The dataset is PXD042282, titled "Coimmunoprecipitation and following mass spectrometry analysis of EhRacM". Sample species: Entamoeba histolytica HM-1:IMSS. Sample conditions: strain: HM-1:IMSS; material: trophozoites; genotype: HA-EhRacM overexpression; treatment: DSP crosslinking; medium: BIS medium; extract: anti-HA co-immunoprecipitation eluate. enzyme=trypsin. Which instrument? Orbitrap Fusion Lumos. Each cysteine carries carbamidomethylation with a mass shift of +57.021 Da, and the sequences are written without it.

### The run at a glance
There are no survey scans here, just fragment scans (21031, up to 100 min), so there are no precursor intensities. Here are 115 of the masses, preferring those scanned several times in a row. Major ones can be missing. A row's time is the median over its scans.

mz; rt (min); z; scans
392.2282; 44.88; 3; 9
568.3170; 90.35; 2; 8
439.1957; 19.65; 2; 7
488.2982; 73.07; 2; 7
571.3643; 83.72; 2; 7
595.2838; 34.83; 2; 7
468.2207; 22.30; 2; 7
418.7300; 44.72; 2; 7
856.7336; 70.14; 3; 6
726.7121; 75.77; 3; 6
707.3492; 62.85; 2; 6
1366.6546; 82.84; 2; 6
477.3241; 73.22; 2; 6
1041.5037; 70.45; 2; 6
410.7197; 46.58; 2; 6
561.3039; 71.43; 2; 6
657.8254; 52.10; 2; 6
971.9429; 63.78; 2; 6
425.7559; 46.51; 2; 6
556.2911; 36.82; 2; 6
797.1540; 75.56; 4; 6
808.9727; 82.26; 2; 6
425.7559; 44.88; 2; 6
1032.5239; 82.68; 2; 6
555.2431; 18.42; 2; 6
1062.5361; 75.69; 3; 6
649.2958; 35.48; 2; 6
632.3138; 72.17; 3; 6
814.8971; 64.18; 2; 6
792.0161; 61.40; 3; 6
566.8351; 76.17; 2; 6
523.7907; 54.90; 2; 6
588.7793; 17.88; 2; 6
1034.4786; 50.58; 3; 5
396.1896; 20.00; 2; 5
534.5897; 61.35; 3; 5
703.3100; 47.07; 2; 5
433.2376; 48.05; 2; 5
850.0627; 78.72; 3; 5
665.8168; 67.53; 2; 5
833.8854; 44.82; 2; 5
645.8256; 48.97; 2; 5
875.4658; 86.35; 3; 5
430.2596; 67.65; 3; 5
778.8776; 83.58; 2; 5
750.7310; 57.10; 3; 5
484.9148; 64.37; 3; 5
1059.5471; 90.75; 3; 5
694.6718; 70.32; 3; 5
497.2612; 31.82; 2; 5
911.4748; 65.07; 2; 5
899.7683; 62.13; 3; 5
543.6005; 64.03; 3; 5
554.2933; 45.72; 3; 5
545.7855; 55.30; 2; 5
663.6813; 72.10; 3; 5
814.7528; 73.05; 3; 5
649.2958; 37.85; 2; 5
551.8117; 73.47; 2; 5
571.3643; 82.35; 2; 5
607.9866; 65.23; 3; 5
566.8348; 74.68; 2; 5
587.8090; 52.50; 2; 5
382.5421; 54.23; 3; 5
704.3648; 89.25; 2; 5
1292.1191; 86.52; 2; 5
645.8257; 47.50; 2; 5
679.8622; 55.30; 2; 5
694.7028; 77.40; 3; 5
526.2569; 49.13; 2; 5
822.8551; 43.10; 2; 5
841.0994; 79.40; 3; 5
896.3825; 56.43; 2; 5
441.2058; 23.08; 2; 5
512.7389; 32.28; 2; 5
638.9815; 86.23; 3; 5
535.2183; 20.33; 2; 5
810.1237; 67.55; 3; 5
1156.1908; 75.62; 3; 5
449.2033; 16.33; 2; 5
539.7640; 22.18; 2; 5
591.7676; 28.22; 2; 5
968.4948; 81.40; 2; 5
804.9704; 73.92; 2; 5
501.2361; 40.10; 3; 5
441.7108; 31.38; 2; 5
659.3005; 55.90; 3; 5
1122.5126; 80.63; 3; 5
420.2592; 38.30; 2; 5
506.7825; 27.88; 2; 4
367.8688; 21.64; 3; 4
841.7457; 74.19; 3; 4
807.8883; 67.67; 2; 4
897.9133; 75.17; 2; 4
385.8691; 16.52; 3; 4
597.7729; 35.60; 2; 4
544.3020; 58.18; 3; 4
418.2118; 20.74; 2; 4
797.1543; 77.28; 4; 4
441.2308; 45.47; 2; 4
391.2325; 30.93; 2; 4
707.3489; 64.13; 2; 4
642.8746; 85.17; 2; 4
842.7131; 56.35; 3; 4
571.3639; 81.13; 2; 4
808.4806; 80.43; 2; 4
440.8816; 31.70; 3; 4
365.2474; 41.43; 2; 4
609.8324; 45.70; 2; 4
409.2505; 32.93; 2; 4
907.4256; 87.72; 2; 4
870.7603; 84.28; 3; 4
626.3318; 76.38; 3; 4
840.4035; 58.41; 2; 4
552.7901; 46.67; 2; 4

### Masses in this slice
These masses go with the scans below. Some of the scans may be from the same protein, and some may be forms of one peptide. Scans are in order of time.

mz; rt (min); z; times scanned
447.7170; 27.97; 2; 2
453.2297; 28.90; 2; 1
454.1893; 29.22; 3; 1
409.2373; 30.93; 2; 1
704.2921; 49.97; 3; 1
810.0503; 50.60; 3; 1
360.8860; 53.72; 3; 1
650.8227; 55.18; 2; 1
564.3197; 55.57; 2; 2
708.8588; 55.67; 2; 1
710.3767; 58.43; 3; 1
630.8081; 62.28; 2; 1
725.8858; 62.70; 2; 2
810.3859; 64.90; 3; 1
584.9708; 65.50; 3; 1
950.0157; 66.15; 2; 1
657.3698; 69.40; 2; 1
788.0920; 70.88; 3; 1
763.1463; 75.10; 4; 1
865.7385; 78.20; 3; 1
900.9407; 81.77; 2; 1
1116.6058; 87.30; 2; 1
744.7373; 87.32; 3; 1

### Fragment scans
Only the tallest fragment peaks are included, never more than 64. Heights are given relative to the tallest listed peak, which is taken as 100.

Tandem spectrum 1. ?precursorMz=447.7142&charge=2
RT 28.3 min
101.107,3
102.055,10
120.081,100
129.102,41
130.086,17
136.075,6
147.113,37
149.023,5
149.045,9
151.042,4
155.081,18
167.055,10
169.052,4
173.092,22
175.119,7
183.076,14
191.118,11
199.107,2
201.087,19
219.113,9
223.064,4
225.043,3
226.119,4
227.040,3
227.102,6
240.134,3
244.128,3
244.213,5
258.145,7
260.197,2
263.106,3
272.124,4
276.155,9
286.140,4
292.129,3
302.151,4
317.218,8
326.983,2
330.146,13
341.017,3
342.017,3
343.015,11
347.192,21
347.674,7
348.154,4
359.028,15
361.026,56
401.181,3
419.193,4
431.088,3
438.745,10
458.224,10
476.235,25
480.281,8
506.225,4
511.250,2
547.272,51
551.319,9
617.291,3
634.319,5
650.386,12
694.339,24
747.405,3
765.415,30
Sequences that fit:
* EAFAEAEK	near certain, 99%
From: Cdc48-like protein, putative (EHI_176970, C4LY22)
Fragment matches:
147.113 y1
276.155 y2
347.192 y3
476.235 y4
547.272 y5
694.339 y6
347.674 y6^2
201.087 b2
348.154 b3
419.193 b4
129.102 y1-18
130.086 y1-17
258.145 y2-18
458.224 y4-18
183.076 b2-18
330.146 b3-18
401.181 b4-18
102.055 a1
173.092 a2
191.118 int(AF-28)
219.113 int(AF)
272.124 int(AEA)
101.107 immonium K
120.081 immonium F

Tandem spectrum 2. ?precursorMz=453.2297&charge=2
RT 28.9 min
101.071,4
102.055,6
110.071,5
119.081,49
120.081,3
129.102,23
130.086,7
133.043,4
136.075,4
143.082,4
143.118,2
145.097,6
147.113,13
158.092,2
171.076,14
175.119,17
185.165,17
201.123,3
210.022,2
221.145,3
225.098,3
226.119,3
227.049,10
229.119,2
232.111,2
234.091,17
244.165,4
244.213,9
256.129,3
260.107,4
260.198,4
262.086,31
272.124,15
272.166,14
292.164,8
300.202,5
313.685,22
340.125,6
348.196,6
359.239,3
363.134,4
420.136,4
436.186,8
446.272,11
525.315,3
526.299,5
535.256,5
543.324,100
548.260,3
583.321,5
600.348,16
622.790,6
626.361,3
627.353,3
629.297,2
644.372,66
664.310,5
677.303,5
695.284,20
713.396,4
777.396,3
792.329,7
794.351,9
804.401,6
Sequences that fit:
* TCTPSALR	near certain, 99%
From: Cdc48-like protein, putative (EHI_176970, C4LY22)
Fragment matches:
175.119 y1
359.239 y3
446.272 y4
543.324 y5
272.166 y5^2
644.372 y6
804.401 y7
262.086 b2
363.134 b3
158.092 y1-17
525.315 y5-18
526.299 y5-17
626.361 y6-18
313.685 y6-18^2
234.091 a2
256.129 int(PSA)
133.043 immonium C(cam)
Likely interfering peptide: IVCVCEK (2+), giving y1 147.113, y3 436.186, y4 535.256, y5 695.284, y6 794.351

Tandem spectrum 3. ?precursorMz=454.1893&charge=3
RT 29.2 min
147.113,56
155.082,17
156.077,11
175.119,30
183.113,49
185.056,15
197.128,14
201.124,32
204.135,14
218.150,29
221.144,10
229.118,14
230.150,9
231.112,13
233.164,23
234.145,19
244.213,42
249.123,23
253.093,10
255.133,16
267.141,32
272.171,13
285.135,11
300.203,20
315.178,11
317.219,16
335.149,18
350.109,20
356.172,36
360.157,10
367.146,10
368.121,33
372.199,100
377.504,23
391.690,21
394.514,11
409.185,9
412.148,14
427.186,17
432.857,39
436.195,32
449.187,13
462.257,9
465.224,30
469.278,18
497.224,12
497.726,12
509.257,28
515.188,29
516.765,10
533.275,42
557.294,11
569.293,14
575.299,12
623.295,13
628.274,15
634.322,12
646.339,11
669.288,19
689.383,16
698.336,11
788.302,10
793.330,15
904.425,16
Sequences that fit:
* DDHFLCHGGM[+15.9949]R	very likely, 90%
From: Cdc48-like protein, putative (EHI_176970, C4LY22)
Fragment matches:
175.119 y1
436.195 y4
367.146 y6^2
497.224 y8^2
377.504 y9^3
368.121 b3
515.188 b4
628.274 b5
788.302 b6
315.178 y3-64
372.199 y4-64
509.257 y5-64
669.288 y6-64
335.149 y6-64^2
465.224 y8-64^2
350.109 b3-18
432.857 parent-64^3
497.726 y8^2 13C

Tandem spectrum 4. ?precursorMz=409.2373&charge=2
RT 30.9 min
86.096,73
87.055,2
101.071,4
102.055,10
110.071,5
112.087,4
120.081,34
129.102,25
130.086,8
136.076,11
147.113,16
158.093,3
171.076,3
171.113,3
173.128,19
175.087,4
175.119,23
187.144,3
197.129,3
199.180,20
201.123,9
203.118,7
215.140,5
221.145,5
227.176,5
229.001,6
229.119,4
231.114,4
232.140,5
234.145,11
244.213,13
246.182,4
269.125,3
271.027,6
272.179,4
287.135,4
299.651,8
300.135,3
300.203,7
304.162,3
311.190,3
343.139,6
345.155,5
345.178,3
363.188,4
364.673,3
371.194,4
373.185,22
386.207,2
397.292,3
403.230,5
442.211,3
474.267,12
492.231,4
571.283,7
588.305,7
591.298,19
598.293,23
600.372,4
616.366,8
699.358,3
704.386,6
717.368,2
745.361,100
Sequences that fit:
* LIVEESK	very likely, 95%
From: Cdc48-like protein, putative (EHI_176970, C4LY22)
Fragment matches:
147.113 y1
234.145 y2
363.188 y3
492.231 y4
591.298 y5
704.386 y6
227.176 b2
129.102 y1-18
130.086 y1-17
345.178 y3-18
199.180 a2
86.096 immonium L/I
102.055 immonium E

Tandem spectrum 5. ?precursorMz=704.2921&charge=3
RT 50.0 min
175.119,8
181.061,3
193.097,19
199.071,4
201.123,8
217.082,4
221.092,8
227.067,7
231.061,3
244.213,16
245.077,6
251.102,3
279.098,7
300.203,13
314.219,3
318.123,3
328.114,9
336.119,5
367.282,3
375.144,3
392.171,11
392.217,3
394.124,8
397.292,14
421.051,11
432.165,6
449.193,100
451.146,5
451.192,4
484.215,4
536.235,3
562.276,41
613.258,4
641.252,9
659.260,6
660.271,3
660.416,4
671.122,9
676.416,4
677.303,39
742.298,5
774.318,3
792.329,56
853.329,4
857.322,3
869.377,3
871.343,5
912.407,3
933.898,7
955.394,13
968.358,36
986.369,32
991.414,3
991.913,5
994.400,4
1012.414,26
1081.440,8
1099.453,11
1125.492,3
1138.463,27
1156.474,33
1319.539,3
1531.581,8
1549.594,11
Sequences that fit:
* EDEERPDDLGYDDIGGCR	near certain, 99%
From: Cdc48-like protein, putative (EHI_176970, C4LY22)
Fragment matches:
175.119 y1
392.171 y3
449.193 y4
562.276 y5
677.303 y6
792.329 y7
955.394 y8
1012.414 y9
1125.492 y10
869.377 y15^2
933.898 y16^2
991.414 y17^2
245.077 b2
659.260 b5
871.343 b7
986.369 b8
1099.453 b9
1156.474 b10
1319.539 b11
660.271 b11^2
1549.594 b13
318.123 y2-17
375.144 y3-17
432.165 y4-17
774.318 y7-18
994.400 y9-18
227.067 b2-18
641.252 b5-18
853.329 b7-18
968.358 b8-18
1081.440 b9-18
1138.463 b10-18
1531.581 b13-18
217.082 a2
193.097 int(GY-28)
221.092 int(GY)
231.061 int(DD)
251.102 int(YD-28)
279.098 int(YD)
328.114 int(PDD)
336.119 int(GYD)
394.124 int(YDD)
451.146 int(GYDD)
484.215 int(RPDD)
991.913 y17^2 13C

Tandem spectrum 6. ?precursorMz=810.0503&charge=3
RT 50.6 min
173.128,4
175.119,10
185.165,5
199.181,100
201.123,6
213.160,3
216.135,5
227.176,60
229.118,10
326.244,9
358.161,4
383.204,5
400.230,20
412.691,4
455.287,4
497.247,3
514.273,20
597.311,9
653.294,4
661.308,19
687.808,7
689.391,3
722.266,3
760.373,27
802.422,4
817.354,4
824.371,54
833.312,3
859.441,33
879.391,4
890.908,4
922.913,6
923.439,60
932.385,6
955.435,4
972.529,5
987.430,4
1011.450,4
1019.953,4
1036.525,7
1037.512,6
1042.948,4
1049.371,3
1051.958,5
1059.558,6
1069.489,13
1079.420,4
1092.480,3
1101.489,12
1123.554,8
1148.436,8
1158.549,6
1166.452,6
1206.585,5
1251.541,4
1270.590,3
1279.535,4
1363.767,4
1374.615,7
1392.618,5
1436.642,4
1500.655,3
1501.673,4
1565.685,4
Sequences that fit:
* LIVEESKEDDM[+15.9949]SIVYM[+15.9949]NPQR	near certain, 99%
From: Cdc48-like protein, putative (EHI_176970, C4LY22)
Fragment matches:
175.119 y1
400.230 y3
514.273 y4
661.308 y5
824.371 y6
412.691 y6^2
923.439 y7
1036.525 y8
1123.554 y9
1270.590 y10
1500.655 y12
879.391 y14^2
922.913 y15^2
987.430 y16^2
1051.958 y17^2
1101.489 y18^2
227.176 b2
326.244 b3
455.287 b4
1158.549 b10
653.294 b11^2
1392.618 b12
383.204 y3-17
497.247 y4-17
597.311 y5-64
760.373 y6-64
859.441 y7-64
972.529 y8-64
1059.558 y9-64
1206.585 y10-64
1436.642 y12-64
1565.685 y13-64
890.908 y15-64^2
955.435 y16-64^2
1019.953 y17-64^2
1042.948 y17-18^2
1069.489 y18-64^2
1092.480 y18-18^2
1374.615 b12-18
687.808 b12-18^2
199.181 a2
173.128 int(SI-28)
185.165 int(IV-28)
201.123 int(SI)
213.160 int(IV)
216.135 int(SK)
229.118 int(VE)
358.161 int(VEE)

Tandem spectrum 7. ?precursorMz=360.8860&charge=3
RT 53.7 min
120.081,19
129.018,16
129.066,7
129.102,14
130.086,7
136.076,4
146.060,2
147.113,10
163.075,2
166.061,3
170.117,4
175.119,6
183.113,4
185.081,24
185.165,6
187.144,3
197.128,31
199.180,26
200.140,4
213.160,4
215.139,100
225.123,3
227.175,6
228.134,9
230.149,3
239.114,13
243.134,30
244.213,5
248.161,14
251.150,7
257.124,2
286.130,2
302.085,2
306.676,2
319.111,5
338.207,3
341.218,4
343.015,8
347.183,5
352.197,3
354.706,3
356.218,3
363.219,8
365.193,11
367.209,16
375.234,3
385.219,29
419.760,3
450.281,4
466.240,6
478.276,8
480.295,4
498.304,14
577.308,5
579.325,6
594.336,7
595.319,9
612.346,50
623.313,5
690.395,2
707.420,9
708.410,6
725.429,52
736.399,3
Sequences that fit:
* LEILNIHTK	near certain, 99%
From: Cdc48-like protein, putative (EHI_176970, C4LY22)
Fragment matches:
147.113 y1
248.161 y2
385.219 y3
498.304 y4
612.346 y5
306.676 y5^2
725.429 y6
363.219 y6^2
419.760 y7^2
243.134 b2
356.218 b3
129.102 y1-18
130.086 y1-17
230.149 y2-18
367.209 y3-18
480.295 y4-18
594.336 y5-18
595.319 y5-17
707.420 y6-18
708.410 y6-17
354.706 y6-17^2
225.123 b2-18
338.207 b3-18
215.139 a2
199.180 int(IL-28)
200.140 int(LN-28)
227.175 int(IL)
228.134 int(LN)
239.114 int(HT)
251.150 int(IH)
341.218 int(ILN)
352.197 int(IHT)
365.193 int(NIH)
466.240 int(NIHT)
478.276 int(LNIH)

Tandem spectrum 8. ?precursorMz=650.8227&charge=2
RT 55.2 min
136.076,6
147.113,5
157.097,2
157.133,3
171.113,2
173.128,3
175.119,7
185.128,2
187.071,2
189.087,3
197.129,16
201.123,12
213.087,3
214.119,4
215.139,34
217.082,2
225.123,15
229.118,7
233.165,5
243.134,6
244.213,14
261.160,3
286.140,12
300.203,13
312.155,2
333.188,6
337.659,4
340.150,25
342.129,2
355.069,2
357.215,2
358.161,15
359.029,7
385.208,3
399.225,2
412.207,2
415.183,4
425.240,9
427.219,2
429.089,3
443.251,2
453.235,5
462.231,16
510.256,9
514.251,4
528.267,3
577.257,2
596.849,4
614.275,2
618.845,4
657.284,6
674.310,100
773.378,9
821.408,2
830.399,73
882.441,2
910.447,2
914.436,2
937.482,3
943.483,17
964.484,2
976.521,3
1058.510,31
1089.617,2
Sequences that fit:
* EIDIGVPDETGR	near certain, 99%
From: Cdc48-like protein, putative (EHI_176970, C4LY22)
Fragment matches:
175.119 y1
333.188 y3
462.231 y4
577.257 y5
674.310 y6
337.659 y6^2
773.378 y7
830.399 y8
943.483 y9
1058.510 y10
243.134 b2
358.161 b3
528.267 b5
657.284 y6-17
225.123 b2-18
340.150 b3-18
453.235 b4-18
510.256 b5-18
821.408 b8-18
215.139 a2
157.097 int(GV)
171.113 int(IG)
197.129 int(VP)
201.123 int(ID-28)
213.087 int(PD)
229.118 int(ID)
286.140 int(DIG)
312.155 int(VPD)
342.129 int(PDE)
385.208 int(DIGV)
399.225 int(IDIG)

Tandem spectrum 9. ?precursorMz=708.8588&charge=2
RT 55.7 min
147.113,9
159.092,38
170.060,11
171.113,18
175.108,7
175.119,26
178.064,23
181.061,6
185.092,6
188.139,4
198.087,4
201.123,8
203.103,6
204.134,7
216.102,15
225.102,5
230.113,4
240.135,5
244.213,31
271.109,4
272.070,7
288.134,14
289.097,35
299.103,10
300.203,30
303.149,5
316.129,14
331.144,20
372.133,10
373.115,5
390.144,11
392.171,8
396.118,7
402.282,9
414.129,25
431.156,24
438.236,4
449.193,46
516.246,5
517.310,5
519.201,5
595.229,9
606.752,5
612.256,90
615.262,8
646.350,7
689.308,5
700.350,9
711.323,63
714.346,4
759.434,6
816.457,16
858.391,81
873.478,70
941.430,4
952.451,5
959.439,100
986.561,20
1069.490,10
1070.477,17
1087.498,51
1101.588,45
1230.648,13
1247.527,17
Sequences that fit:
* WEDIGGLEDVKR	near certain, 99%
From: Cdc48-like protein, putative (EHI_176970, C4LY22)
Fragment matches:
175.119 y1
402.282 y3
517.310 y4
646.350 y5
759.434 y6
816.457 y7
873.478 y8
986.561 y9
1101.588 y10
316.129 b2
431.156 b3
288.134 a2
700.350 parent-17^2
159.092 immonium W

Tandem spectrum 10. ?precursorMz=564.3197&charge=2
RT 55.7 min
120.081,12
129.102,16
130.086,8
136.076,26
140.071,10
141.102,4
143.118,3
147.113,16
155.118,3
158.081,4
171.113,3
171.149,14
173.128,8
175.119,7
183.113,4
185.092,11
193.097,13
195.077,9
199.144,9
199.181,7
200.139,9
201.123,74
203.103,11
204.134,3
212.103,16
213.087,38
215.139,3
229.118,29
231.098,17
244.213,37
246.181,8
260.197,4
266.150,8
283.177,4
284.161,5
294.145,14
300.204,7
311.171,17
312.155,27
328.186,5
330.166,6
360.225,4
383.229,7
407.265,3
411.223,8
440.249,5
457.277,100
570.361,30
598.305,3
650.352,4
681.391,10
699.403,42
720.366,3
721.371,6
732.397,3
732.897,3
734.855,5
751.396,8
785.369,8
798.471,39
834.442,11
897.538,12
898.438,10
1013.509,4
Sequences that fit:
* ETVVEIPNVK	near certain, 99%
From: Cdc48-like protein, putative (EHI_176970, C4LY22)
Fragment matches:
147.113 y1
246.181 y2
360.225 y3
457.277 y4
570.361 y5
699.403 y6
798.471 y7
897.538 y8
231.098 b2
330.166 b3
129.102 y1-18
130.086 y1-17
440.249 y4-17
681.391 y6-18
213.087 b2-18
312.155 b3-18
411.223 b4-18
203.103 a2
171.149 int(VV-28)
173.128 int(TV-28)
183.113 int(TV-18)
199.144 int(VV)
201.123 int(TV)
212.103 int(PN)
311.171 int(PNV)
328.186 int(VVE)
Likely interfering peptide: DIM[+15.9949]TNEFLK (2+), giving b2 229.118, y2 260.197, y3 407.265, y5 650.352, y6 751.396, y7 898.438

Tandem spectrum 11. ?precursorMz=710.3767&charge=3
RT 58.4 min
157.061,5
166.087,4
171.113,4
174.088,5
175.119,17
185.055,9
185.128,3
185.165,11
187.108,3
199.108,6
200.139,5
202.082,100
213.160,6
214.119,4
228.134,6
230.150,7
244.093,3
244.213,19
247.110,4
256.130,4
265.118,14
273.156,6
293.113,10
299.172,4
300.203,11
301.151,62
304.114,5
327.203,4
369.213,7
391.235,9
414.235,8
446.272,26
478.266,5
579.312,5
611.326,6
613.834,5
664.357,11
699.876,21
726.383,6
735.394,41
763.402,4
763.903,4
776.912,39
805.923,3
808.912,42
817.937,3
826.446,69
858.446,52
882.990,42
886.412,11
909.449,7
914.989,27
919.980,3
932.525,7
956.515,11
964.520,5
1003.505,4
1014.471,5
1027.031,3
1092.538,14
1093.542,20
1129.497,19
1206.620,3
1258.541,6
Sequences that fit:
* SNVIVM[+15.9949]AATNRPNAIDSALR	near certain, 99%
From: Cdc48-like protein, putative (EHI_176970, C4LY22)
Fragment matches:
175.119 y1
446.272 y4
956.515 y9
613.834 y11^2
664.357 y12^2
699.876 y13^2
735.394 y14^2
808.912 y15^2
858.446 y16^2
914.989 y17^2
964.520 y18^2
202.082 b2
301.151 b3
414.235 b4
726.383 y14-18^2
776.912 y15-64^2
826.446 y16-64^2
882.990 y17-64^2
932.525 y18-64^2
185.055 b2-17
174.088 a2
273.156 a3
185.128 int(AI)
185.165 int(VI-28)
213.160 int(VI)
214.119 int(NV)
247.110 int(VM[+15.9949])
299.172 int(NAI)
327.203 int(NVI)

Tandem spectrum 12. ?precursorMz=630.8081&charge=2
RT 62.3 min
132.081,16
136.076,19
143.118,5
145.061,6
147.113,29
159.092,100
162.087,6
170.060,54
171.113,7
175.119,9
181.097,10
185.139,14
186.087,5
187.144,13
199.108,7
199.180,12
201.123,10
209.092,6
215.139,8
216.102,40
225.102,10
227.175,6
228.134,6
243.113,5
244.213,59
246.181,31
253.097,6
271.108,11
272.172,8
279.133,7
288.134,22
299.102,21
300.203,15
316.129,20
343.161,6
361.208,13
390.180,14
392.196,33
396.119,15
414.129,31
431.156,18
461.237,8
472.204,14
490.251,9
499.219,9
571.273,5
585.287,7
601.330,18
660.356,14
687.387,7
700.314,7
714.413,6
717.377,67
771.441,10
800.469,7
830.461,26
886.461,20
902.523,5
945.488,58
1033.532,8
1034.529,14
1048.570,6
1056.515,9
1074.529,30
Relative to scan 9, this peptide measures about 156.10 Da lighter. The peaks in common include that scan's b2 and b3. Shifted by that mass: scan 9's y3 to 246.181 (y2 here), y4 to 361.208 (y3 here), y5 to 490.251 (y4 here), y7 to 660.356 (y6 here), y8 to 717.377 (y7 here).
Sequences that fit:
* WEDIGGLEDVK	near certain, 99%
From: Cdc48-like protein, putative (EHI_176970, C4LY22)
Fragment matches:
147.113 y1
246.181 y2
361.208 y3
490.251 y4
660.356 y6
717.377 y7
830.461 y8
945.488 y9
1074.529 y10
316.129 b2
431.156 b3
1056.515 y10-18
288.134 a2
143.118 int(IG-28)
171.113 int(IG)
228.134 int(IGG)
343.161 int(DIGG)
159.092 immonium W

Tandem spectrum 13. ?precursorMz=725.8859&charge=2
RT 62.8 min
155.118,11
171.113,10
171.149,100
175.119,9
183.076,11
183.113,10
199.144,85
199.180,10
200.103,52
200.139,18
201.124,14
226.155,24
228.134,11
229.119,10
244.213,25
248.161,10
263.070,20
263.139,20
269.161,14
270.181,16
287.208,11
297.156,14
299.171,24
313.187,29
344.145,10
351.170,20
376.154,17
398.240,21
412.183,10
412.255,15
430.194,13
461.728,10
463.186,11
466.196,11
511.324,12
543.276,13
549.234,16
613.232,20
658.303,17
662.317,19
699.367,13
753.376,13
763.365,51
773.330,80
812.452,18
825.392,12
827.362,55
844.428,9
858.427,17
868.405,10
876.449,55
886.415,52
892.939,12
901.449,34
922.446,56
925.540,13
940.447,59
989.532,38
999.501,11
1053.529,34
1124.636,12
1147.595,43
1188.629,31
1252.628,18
Sequences that fit:
* VVAQLLTLM[+15.9949]DGM[+15.9949]K	near certain, 99%
From: Cdc48-like protein, putative (EHI_176970, C4LY22)
Fragment matches:
351.170 y3
466.196 y4
613.232 y5
827.362 y7
940.447 y8
1053.529 y9
1252.628 y11
199.144 b2
270.181 b3
398.240 b4
511.324 b5
549.234 y5-64
662.317 y6-64
763.365 y7-64
876.449 y8-64
989.532 y9-64
1188.629 y11-64
171.149 a2
299.171 int(VAQ)
313.187 int(AQL)
376.154 int(LM[+15.9949]D)
412.255 int(VAQL)

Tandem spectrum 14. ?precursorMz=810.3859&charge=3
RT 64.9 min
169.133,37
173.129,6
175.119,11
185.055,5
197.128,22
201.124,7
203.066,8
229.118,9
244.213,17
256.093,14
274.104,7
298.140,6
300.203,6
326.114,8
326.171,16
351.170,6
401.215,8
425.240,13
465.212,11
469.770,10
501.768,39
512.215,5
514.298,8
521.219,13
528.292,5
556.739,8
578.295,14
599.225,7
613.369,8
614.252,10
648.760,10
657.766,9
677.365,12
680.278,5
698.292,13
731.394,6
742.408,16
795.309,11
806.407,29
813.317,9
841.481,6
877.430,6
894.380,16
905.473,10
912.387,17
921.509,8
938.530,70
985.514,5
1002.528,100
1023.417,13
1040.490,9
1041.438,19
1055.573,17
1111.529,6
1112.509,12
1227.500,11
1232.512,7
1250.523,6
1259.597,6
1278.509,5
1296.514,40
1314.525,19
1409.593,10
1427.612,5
Sequences that fit:
* ENM[+15.9949]AHVDVEADSIPVEVLNGM[+15.9949]K	near certain, 99%
From: Cdc48-like protein, putative (EHI_176970, C4LY22)
Fragment matches:
351.170 y3
465.212 y4
578.295 y5
677.365 y6
806.407 y7
905.473 y8
1002.528 y9
501.768 y9^2
599.225 b5
698.292 b6
813.317 b7
912.387 b8
1041.438 b9
521.219 b9^2
556.739 b10^2
1227.500 b11
614.252 b11^2
1314.525 b12
657.766 b12^2
1427.612 b13
401.215 y4-64
514.298 y5-64
613.369 y6-64
742.408 y7-64
841.481 y8-64
938.530 y9-64
469.770 y9-64^2
680.278 b6-18
795.309 b7-18
894.380 b8-18
1023.417 b9-18
512.215 b9-18^2
1250.523 b12-64
1296.514 b12-18
648.760 b12-18^2
1409.593 b13-18
169.133 int(PV-28)
173.129 int(SI-28)
185.055 int(DS-18)
197.128 int(PV)
201.124 int(SI)
203.066 int(DS)
229.118 int(VE)
256.093 int(ADS-18)
274.104 int(ADS)
326.171 int(PVE)
425.240 int(PVEV)

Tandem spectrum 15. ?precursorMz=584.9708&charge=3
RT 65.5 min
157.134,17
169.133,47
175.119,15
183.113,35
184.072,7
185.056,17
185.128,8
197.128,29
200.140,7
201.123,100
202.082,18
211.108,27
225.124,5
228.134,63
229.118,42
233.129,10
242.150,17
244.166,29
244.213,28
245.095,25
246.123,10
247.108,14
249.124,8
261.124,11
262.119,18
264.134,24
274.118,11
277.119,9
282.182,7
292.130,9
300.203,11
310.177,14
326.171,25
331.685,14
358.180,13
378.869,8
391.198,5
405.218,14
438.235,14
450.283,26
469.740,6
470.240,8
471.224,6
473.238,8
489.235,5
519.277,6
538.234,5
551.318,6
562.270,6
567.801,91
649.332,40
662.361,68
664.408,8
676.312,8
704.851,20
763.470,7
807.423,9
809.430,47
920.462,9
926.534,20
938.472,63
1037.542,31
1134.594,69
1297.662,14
Sequences that fit:
* EVVQYPVEFPDKFR	near certain, 99%
From: Cdc48-like protein, putative (EHI_176970, C4LY22)
Fragment matches:
175.119 y1
450.283 y3
662.361 y5
331.685 y5^2
809.430 y6
405.218 y6^2
938.472 y7
469.740 y7^2
1037.542 y8
519.277 y8^2
1134.594 y9
567.801 y9^2
1297.662 y10
649.332 y10^2
229.118 b2
920.462 y7-18
704.851 y11-17^2
211.108 b2-18
310.177 b3-18
438.235 b4-18
201.123 a2
169.133 int(PV-28)
197.128 int(PV)
200.140 int(VQ-28)
228.134 int(VQ)
233.129 int(YP-28)
249.124 int(EF-28)
261.124 int(YP)
264.134 int(QY-28)
277.119 int(EF)
292.130 int(QY)
326.171 int(PVE)
391.198 int(VQY)
473.238 int(PVEF)
489.235 int(YPVE)

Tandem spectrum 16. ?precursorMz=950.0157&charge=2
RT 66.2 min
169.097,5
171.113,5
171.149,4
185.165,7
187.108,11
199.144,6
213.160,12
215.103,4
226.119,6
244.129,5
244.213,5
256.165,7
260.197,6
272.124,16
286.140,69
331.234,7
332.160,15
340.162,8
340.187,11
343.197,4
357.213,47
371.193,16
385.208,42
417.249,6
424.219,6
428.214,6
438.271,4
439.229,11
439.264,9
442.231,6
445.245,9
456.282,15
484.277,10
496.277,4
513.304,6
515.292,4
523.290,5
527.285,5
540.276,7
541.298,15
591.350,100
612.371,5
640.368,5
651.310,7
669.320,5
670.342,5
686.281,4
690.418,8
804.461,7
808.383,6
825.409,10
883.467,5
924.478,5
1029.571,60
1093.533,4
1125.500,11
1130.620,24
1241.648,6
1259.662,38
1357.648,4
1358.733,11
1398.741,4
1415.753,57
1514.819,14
Sequences that fit:
* LGDVVGVETPQNVPYAIK	near certain, 99%
From: Cdc48-like protein, putative (EHI_176970, C4LY22)
Fragment matches:
260.197 y2
331.234 y3
591.350 y5
690.418 y6
804.461 y7
1029.571 y9
515.292 y9^2
1130.620 y10
1259.662 y11
1358.733 y12
1415.753 y13
1514.819 y14
171.113 b2
286.140 b3
385.208 b4
484.277 b5
541.298 b6
640.368 b7
1241.648 y11-18
523.290 b6-18
357.213 a4
456.282 a5
513.304 a6
612.371 a7
171.149 int(VV-28)
187.108 int(DV-28)
199.144 int(VV)
215.103 int(DV)
226.119 int(PQ)
256.165 int(VVG)
272.124 int(GDV)
332.160 int(PYA)
340.162 int(PQN)
371.193 int(GDVV)
439.229 int(PQNV)
445.245 int(PYAI)

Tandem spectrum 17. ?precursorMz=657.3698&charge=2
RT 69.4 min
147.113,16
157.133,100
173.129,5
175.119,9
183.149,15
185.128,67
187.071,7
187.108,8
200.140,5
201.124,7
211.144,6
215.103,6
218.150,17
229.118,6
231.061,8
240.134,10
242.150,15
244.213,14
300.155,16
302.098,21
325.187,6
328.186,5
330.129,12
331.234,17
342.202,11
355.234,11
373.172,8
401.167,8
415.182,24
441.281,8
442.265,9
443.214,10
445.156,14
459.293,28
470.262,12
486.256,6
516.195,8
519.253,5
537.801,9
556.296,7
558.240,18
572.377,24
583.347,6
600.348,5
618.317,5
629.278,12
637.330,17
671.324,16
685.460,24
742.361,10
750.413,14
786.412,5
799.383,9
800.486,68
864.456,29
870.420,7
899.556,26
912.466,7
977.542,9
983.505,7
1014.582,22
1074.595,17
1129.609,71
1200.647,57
Sequences that fit:
* IADDVDLLQIAK	near certain, 99%
From: Cdc48-like protein, putative (EHI_176970, C4LY22)
Fragment matches:
147.113 y1
218.150 y2
331.234 y3
459.293 y4
572.377 y5
685.460 y6
800.486 y7
899.556 y8
1014.582 y9
1129.609 y10
1200.647 y11
185.128 b2
300.155 b3
415.182 b4
629.278 b6
742.361 b7
983.505 b9
200.140 y2-18
201.124 y2-17
442.265 y4-17
441.281 y8-18^2
157.133 a2
187.071 int(AD)
187.108 int(DV-28)
215.103 int(DV)
229.118 int(DL)
231.061 int(DD)
242.150 int(LQ)
302.098 int(ADD)
328.186 int(VDL)
330.129 int(DDV)
342.202 int(DLL)
355.234 int(LLQ)
401.167 int(ADDV)
443.214 int(DVDL)
445.156 int(DDVD)
470.262 int(DLLQ)

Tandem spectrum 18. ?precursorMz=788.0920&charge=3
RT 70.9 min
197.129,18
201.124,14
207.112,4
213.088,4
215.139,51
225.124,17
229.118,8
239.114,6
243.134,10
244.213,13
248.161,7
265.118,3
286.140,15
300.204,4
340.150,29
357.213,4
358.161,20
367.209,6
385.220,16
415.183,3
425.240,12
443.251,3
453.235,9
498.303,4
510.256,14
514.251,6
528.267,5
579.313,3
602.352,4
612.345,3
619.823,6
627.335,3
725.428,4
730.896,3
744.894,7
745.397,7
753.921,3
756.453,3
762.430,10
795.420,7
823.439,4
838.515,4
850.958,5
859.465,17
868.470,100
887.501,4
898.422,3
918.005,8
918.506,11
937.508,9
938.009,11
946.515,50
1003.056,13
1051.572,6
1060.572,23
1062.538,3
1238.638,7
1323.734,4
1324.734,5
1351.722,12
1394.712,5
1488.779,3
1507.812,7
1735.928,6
Against scan 8, the neutral mass is about 1061.62 Da heavier. Recurring here: scan 8's b2, b3 and b5. Moved by the same mass, divided by the ion's charge: scan 8's y6 to 1735.928 (y15 here), y6^2 to 868.470 (y15^2 here).
Sequences that fit:
* EIDIGVPDETGRLEILNIHTK	near certain, 99%
From: Cdc48-like protein, putative (EHI_176970, C4LY22)
Fragment matches:
248.161 y2
385.220 y3
498.303 y4
612.345 y5
725.428 y6
838.515 y7
762.430 y13^2
1735.928 y15
868.470 y15^2
918.005 y16^2
946.515 y17^2
1003.056 y18^2
1060.572 y19^2
243.134 b2
358.161 b3
528.267 b5
627.335 b6
367.209 y3-18
753.921 y13-17^2
859.465 y15-18^2
937.508 y17-18^2
938.009 y17-17^2
1051.572 y19-18^2
225.124 b2-18
340.150 b3-18
453.235 b4-18
510.256 b5-18
215.139 a2
197.129 int(VP)
201.124 int(ID-28)
213.088 int(PD)
229.118 int(ID)
239.114 int(HT)
286.140 int(DIG)
918.506 y16^2 13C

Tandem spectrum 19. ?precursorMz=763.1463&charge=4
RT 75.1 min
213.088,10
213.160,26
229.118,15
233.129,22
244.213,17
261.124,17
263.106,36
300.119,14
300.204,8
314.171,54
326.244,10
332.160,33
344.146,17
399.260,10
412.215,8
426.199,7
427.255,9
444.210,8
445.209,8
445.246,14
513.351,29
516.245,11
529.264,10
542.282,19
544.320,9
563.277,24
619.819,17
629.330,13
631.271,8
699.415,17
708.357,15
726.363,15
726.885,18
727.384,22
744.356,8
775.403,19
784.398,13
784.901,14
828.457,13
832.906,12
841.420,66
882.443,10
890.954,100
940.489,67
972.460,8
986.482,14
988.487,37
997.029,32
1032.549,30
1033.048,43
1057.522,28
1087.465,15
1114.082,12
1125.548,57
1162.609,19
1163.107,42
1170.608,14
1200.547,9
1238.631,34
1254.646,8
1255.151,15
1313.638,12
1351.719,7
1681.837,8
Sequences that fit:
* VVDIDPSPYALVVNDTIIHCEGEPIKR	near certain, 99%
From: Cdc48-like protein, putative (EHI_176970, C4LY22)
Fragment matches:
513.351 y4
699.415 y6
828.457 y7
988.487 y8
1125.548 y9
563.277 y9^2
1238.631 y10
619.819 y10^2
1351.719 y11
726.885 y12^2
784.398 y13^2
1681.837 y14
841.420 y14^2
890.954 y15^2
940.489 y16^2
997.029 y17^2
1032.549 y18^2
1114.082 y19^2
1162.609 y20^2
775.403 y20^3
1254.646 y22^2
314.171 b3
427.255 b4
542.282 b5
726.363 b7
986.482 b9
1057.522 b10
1170.608 b11
832.906 y14-17^2
882.443 y15-17^2
708.357 b7-18
399.260 a4
213.088 int(DP)
213.160 int(LV)
229.118 int(DI)
233.129 int(PY-28)
261.124 int(PY)
300.119 int(DPS)
332.160 int(PYA)
344.146 int(DID)
444.210 int(NDTI)
445.209 int(PSPY)
445.246 int(PYAL)
516.245 int(PSPYA)
629.330 int(PSPYAL)
727.384 y12^2 13C
784.901 y13^2 13C
1033.048 y18^2 13C
1163.107 y20^2 13C
1255.151 y22^2 13C

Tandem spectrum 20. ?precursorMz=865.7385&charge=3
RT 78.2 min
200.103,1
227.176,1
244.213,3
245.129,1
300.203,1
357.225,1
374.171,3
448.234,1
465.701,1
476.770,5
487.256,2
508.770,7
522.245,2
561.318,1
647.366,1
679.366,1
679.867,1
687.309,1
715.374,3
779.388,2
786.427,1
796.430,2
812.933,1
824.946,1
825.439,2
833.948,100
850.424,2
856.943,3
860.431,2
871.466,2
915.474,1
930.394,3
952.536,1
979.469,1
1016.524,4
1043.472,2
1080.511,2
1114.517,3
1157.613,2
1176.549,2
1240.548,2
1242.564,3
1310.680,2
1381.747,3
Sequences that fit:
* ETHGYVGADLAQLCTEAAM[+15.9949]LCIR	very likely, 90%
From: Cdc48-like protein, putative (EHI_176970, C4LY22)
Fragment matches:
448.234 y3
561.318 y4
779.388 y6
850.424 y7
979.469 y8
1080.511 y9
1240.548 y10
687.309 b6
930.394 b9
465.701 b9^2
1043.472 b10
522.245 b10^2
1114.517 b11
1242.564 b12
786.427 y7-64
915.474 y8-64
1016.524 y9-64
1176.549 y10-64

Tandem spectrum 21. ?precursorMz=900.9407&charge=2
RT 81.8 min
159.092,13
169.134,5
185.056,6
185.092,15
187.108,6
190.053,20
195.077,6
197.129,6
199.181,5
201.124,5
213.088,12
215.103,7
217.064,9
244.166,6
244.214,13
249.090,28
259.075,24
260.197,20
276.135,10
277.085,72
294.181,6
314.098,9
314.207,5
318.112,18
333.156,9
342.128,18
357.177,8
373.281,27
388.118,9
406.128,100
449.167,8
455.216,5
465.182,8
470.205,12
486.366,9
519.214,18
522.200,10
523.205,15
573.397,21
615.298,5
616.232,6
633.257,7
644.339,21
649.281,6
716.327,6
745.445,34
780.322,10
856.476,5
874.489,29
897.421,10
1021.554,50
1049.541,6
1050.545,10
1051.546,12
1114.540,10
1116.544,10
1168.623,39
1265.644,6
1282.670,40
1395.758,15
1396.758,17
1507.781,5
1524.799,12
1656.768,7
Sequences that fit:
* M[+15.9949]EELNFFEGDSILIK	near certain, 99%
From: Cdc48-like protein, putative (EHI_176970, C4LY22)
Fragment matches:
260.197 y2
373.281 y3
486.366 y4
573.397 y5
745.445 y7
874.489 y8
1021.554 y9
1168.623 y10
1282.670 y11
1395.758 y12
1524.799 y13
277.085 b2
406.128 b3
519.214 b4
633.257 b5
780.322 b6
856.476 y8-18
1265.644 y11-17
1507.781 y13-17
213.088 b2-64
259.075 b2-18
342.128 b3-64
388.118 b3-18
455.216 b4-64
616.232 b5-17
716.327 b6-64
249.090 a2
201.124 int(SI)
314.207 int(SIL)
357.177 int(ELN)
449.167 int(FEGD)
1396.758 y12 13C

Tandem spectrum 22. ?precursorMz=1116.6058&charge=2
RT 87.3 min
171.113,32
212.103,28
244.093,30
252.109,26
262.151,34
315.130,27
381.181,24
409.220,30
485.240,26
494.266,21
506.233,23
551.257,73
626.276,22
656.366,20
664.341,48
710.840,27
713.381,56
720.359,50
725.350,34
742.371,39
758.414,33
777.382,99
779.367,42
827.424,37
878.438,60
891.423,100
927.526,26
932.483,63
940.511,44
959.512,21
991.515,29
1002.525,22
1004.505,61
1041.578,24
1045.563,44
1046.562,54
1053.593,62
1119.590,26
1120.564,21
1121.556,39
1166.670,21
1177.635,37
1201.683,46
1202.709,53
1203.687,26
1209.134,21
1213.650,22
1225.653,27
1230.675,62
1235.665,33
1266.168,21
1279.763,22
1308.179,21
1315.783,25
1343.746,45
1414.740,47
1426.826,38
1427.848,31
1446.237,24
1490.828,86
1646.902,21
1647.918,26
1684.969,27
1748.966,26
Sequences that fit:
* AVANETGVFLILINGPEIM[+15.9949]SK	near certain, 99%
From: Cdc48-like protein, putative (EHI_176970, C4LY22)
Fragment matches:
381.181 y3
494.266 y4
720.359 y6
777.382 y7
891.423 y8
1004.505 y9
1230.675 y11
1343.746 y12
1490.828 y13
1646.902 y15
171.113 b2
485.240 b5
742.371 b8
1002.525 b10
656.366 y6-64
713.381 y7-64
827.424 y8-64
940.511 y9-64
1053.593 y10-64
1166.670 y11-64
1213.650 y11-17
1279.763 y12-64
1426.826 y13-64
626.276 b7-17
725.350 b8-17
315.130 int(ANE)
1647.918 y15 13C

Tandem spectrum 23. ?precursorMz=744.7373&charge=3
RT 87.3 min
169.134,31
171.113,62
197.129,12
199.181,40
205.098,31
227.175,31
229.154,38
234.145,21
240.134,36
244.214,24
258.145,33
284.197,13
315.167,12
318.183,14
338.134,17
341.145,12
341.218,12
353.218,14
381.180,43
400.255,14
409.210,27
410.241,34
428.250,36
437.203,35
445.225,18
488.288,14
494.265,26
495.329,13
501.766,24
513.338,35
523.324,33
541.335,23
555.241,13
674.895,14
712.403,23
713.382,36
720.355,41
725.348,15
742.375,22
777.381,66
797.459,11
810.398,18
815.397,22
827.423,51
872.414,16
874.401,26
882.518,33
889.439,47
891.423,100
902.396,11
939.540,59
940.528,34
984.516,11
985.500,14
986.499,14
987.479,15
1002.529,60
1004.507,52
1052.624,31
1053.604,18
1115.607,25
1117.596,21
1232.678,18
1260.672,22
The same neutral mass as scan 22, at another charge and at about the same time. Shared peaks include that scan's b8, b10, y3, y4, y6, y7, y8 and y9.
Sequences that fit:
* AVANETGVFLILINGPEIM[+15.9949]SK	near certain, 99%
From: Cdc48-like protein, putative (EHI_176970, C4LY22)
Fragment matches:
234.145 y2
381.180 y3
494.265 y4
720.355 y6
777.381 y7
891.423 y8
1004.507 y9
1117.596 y10
171.113 b2
742.375 b8
889.439 b9
1002.529 b10
1115.607 b11
713.382 y7-64
827.423 y8-64
874.401 y8-17
986.499 y9-18
987.479 y9-17
725.348 b8-17
872.414 b9-17
984.516 b10-18
985.500 b10-17
199.181 int(LI-28)
227.175 int(LI)
240.134 int(TGV-18)
258.145 int(TGV)
341.218 int(LIN)

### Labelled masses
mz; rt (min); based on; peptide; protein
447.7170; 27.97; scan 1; EAFAEAEK; Cdc48-like protein, putative (C4LY22)
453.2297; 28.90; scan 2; TCTPSALR; Cdc48-like protein, putative (C4LY22)
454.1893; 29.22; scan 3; DDHFLCHGGM[+15.9949]R; Cdc48-like protein, putative (C4LY22)
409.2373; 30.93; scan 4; LIVEESK; Cdc48-like protein, putative (C4LY22)
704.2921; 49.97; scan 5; EDEERPDDLGYDDIGGCR; Cdc48-like protein, putative (C4LY22)
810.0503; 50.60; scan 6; LIVEESKEDDM[+15.9949]SIVYM[+15.9949]NPQR; Cdc48-like protein, putative (C4LY22)
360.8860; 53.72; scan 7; LEILNIHTK; Cdc48-like protein, putative (C4LY22)
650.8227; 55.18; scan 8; EIDIGVPDETGR; Cdc48-like protein, putative (C4LY22)
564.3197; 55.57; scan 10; ETVVEIPNVK; Cdc48-like protein, putative (C4LY22)
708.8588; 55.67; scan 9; WEDIGGLEDVKR; Cdc48-like protein, putative (C4LY22)
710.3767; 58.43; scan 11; SNVIVM[+15.9949]AATNRPNAIDSALR; Cdc48-like protein, putative (C4LY22)
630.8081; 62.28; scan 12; WEDIGGLEDVK; Cdc48-like protein, putative (C4LY22)
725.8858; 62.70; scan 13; VVAQLLTLM[+15.9949]DGM[+15.9949]K; Cdc48-like protein, putative (C4LY22)
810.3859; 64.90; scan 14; ENM[+15.9949]AHVDVEADSIPVEVLNGM[+15.9949]K; Cdc48-like protein, putative (C4LY22)
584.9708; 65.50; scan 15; EVVQYPVEFPDKFR; Cdc48-like protein, putative (C4LY22)
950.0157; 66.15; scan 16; LGDVVGVETPQNVPYAIK; Cdc48-like protein, putative (C4LY22)
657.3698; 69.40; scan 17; IADDVDLLQIAK; Cdc48-like protein, putative (C4LY22)
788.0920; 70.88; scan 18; EIDIGVPDETGRLEILNIHTK; Cdc48-like protein, putative (C4LY22)
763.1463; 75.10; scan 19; VVDIDPSPYALVVNDTIIHCEGEPIKR; Cdc48-like protein, putative (C4LY22)
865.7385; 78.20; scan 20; ETHGYVGADLAQLCTEAAM[+15.9949]LCIR; Cdc48-like protein, putative (C4LY22)
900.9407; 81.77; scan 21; M[+15.9949]EELNFFEGDSILIK; Cdc48-like protein, putative (C4LY22)
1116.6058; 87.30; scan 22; AVANETGVFLILINGPEIM[+15.9949]SK; Cdc48-like protein, putative (C4LY22)
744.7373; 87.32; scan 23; AVANETGVFLILINGPEIM[+15.9949]SK; Cdc48-like protein, putative (C4LY22)

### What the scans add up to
- Scans 1, 2, 3, 4, 5, 6, 7, 8, 9, 10, 11, 12, 13, 14, 15, 16, 17, 18, 19, 20, 21, 22 and 23: 22 peptides of Cdc48-like protein, putative (EHI_176970, C4LY22). These scans cover residues 26-60, 96-113, 149-159, 165-209, 256-276, 287-294, 323-335, 338-357, 365-385, 389-445, 457-486 and 490-503 of its 772 residues.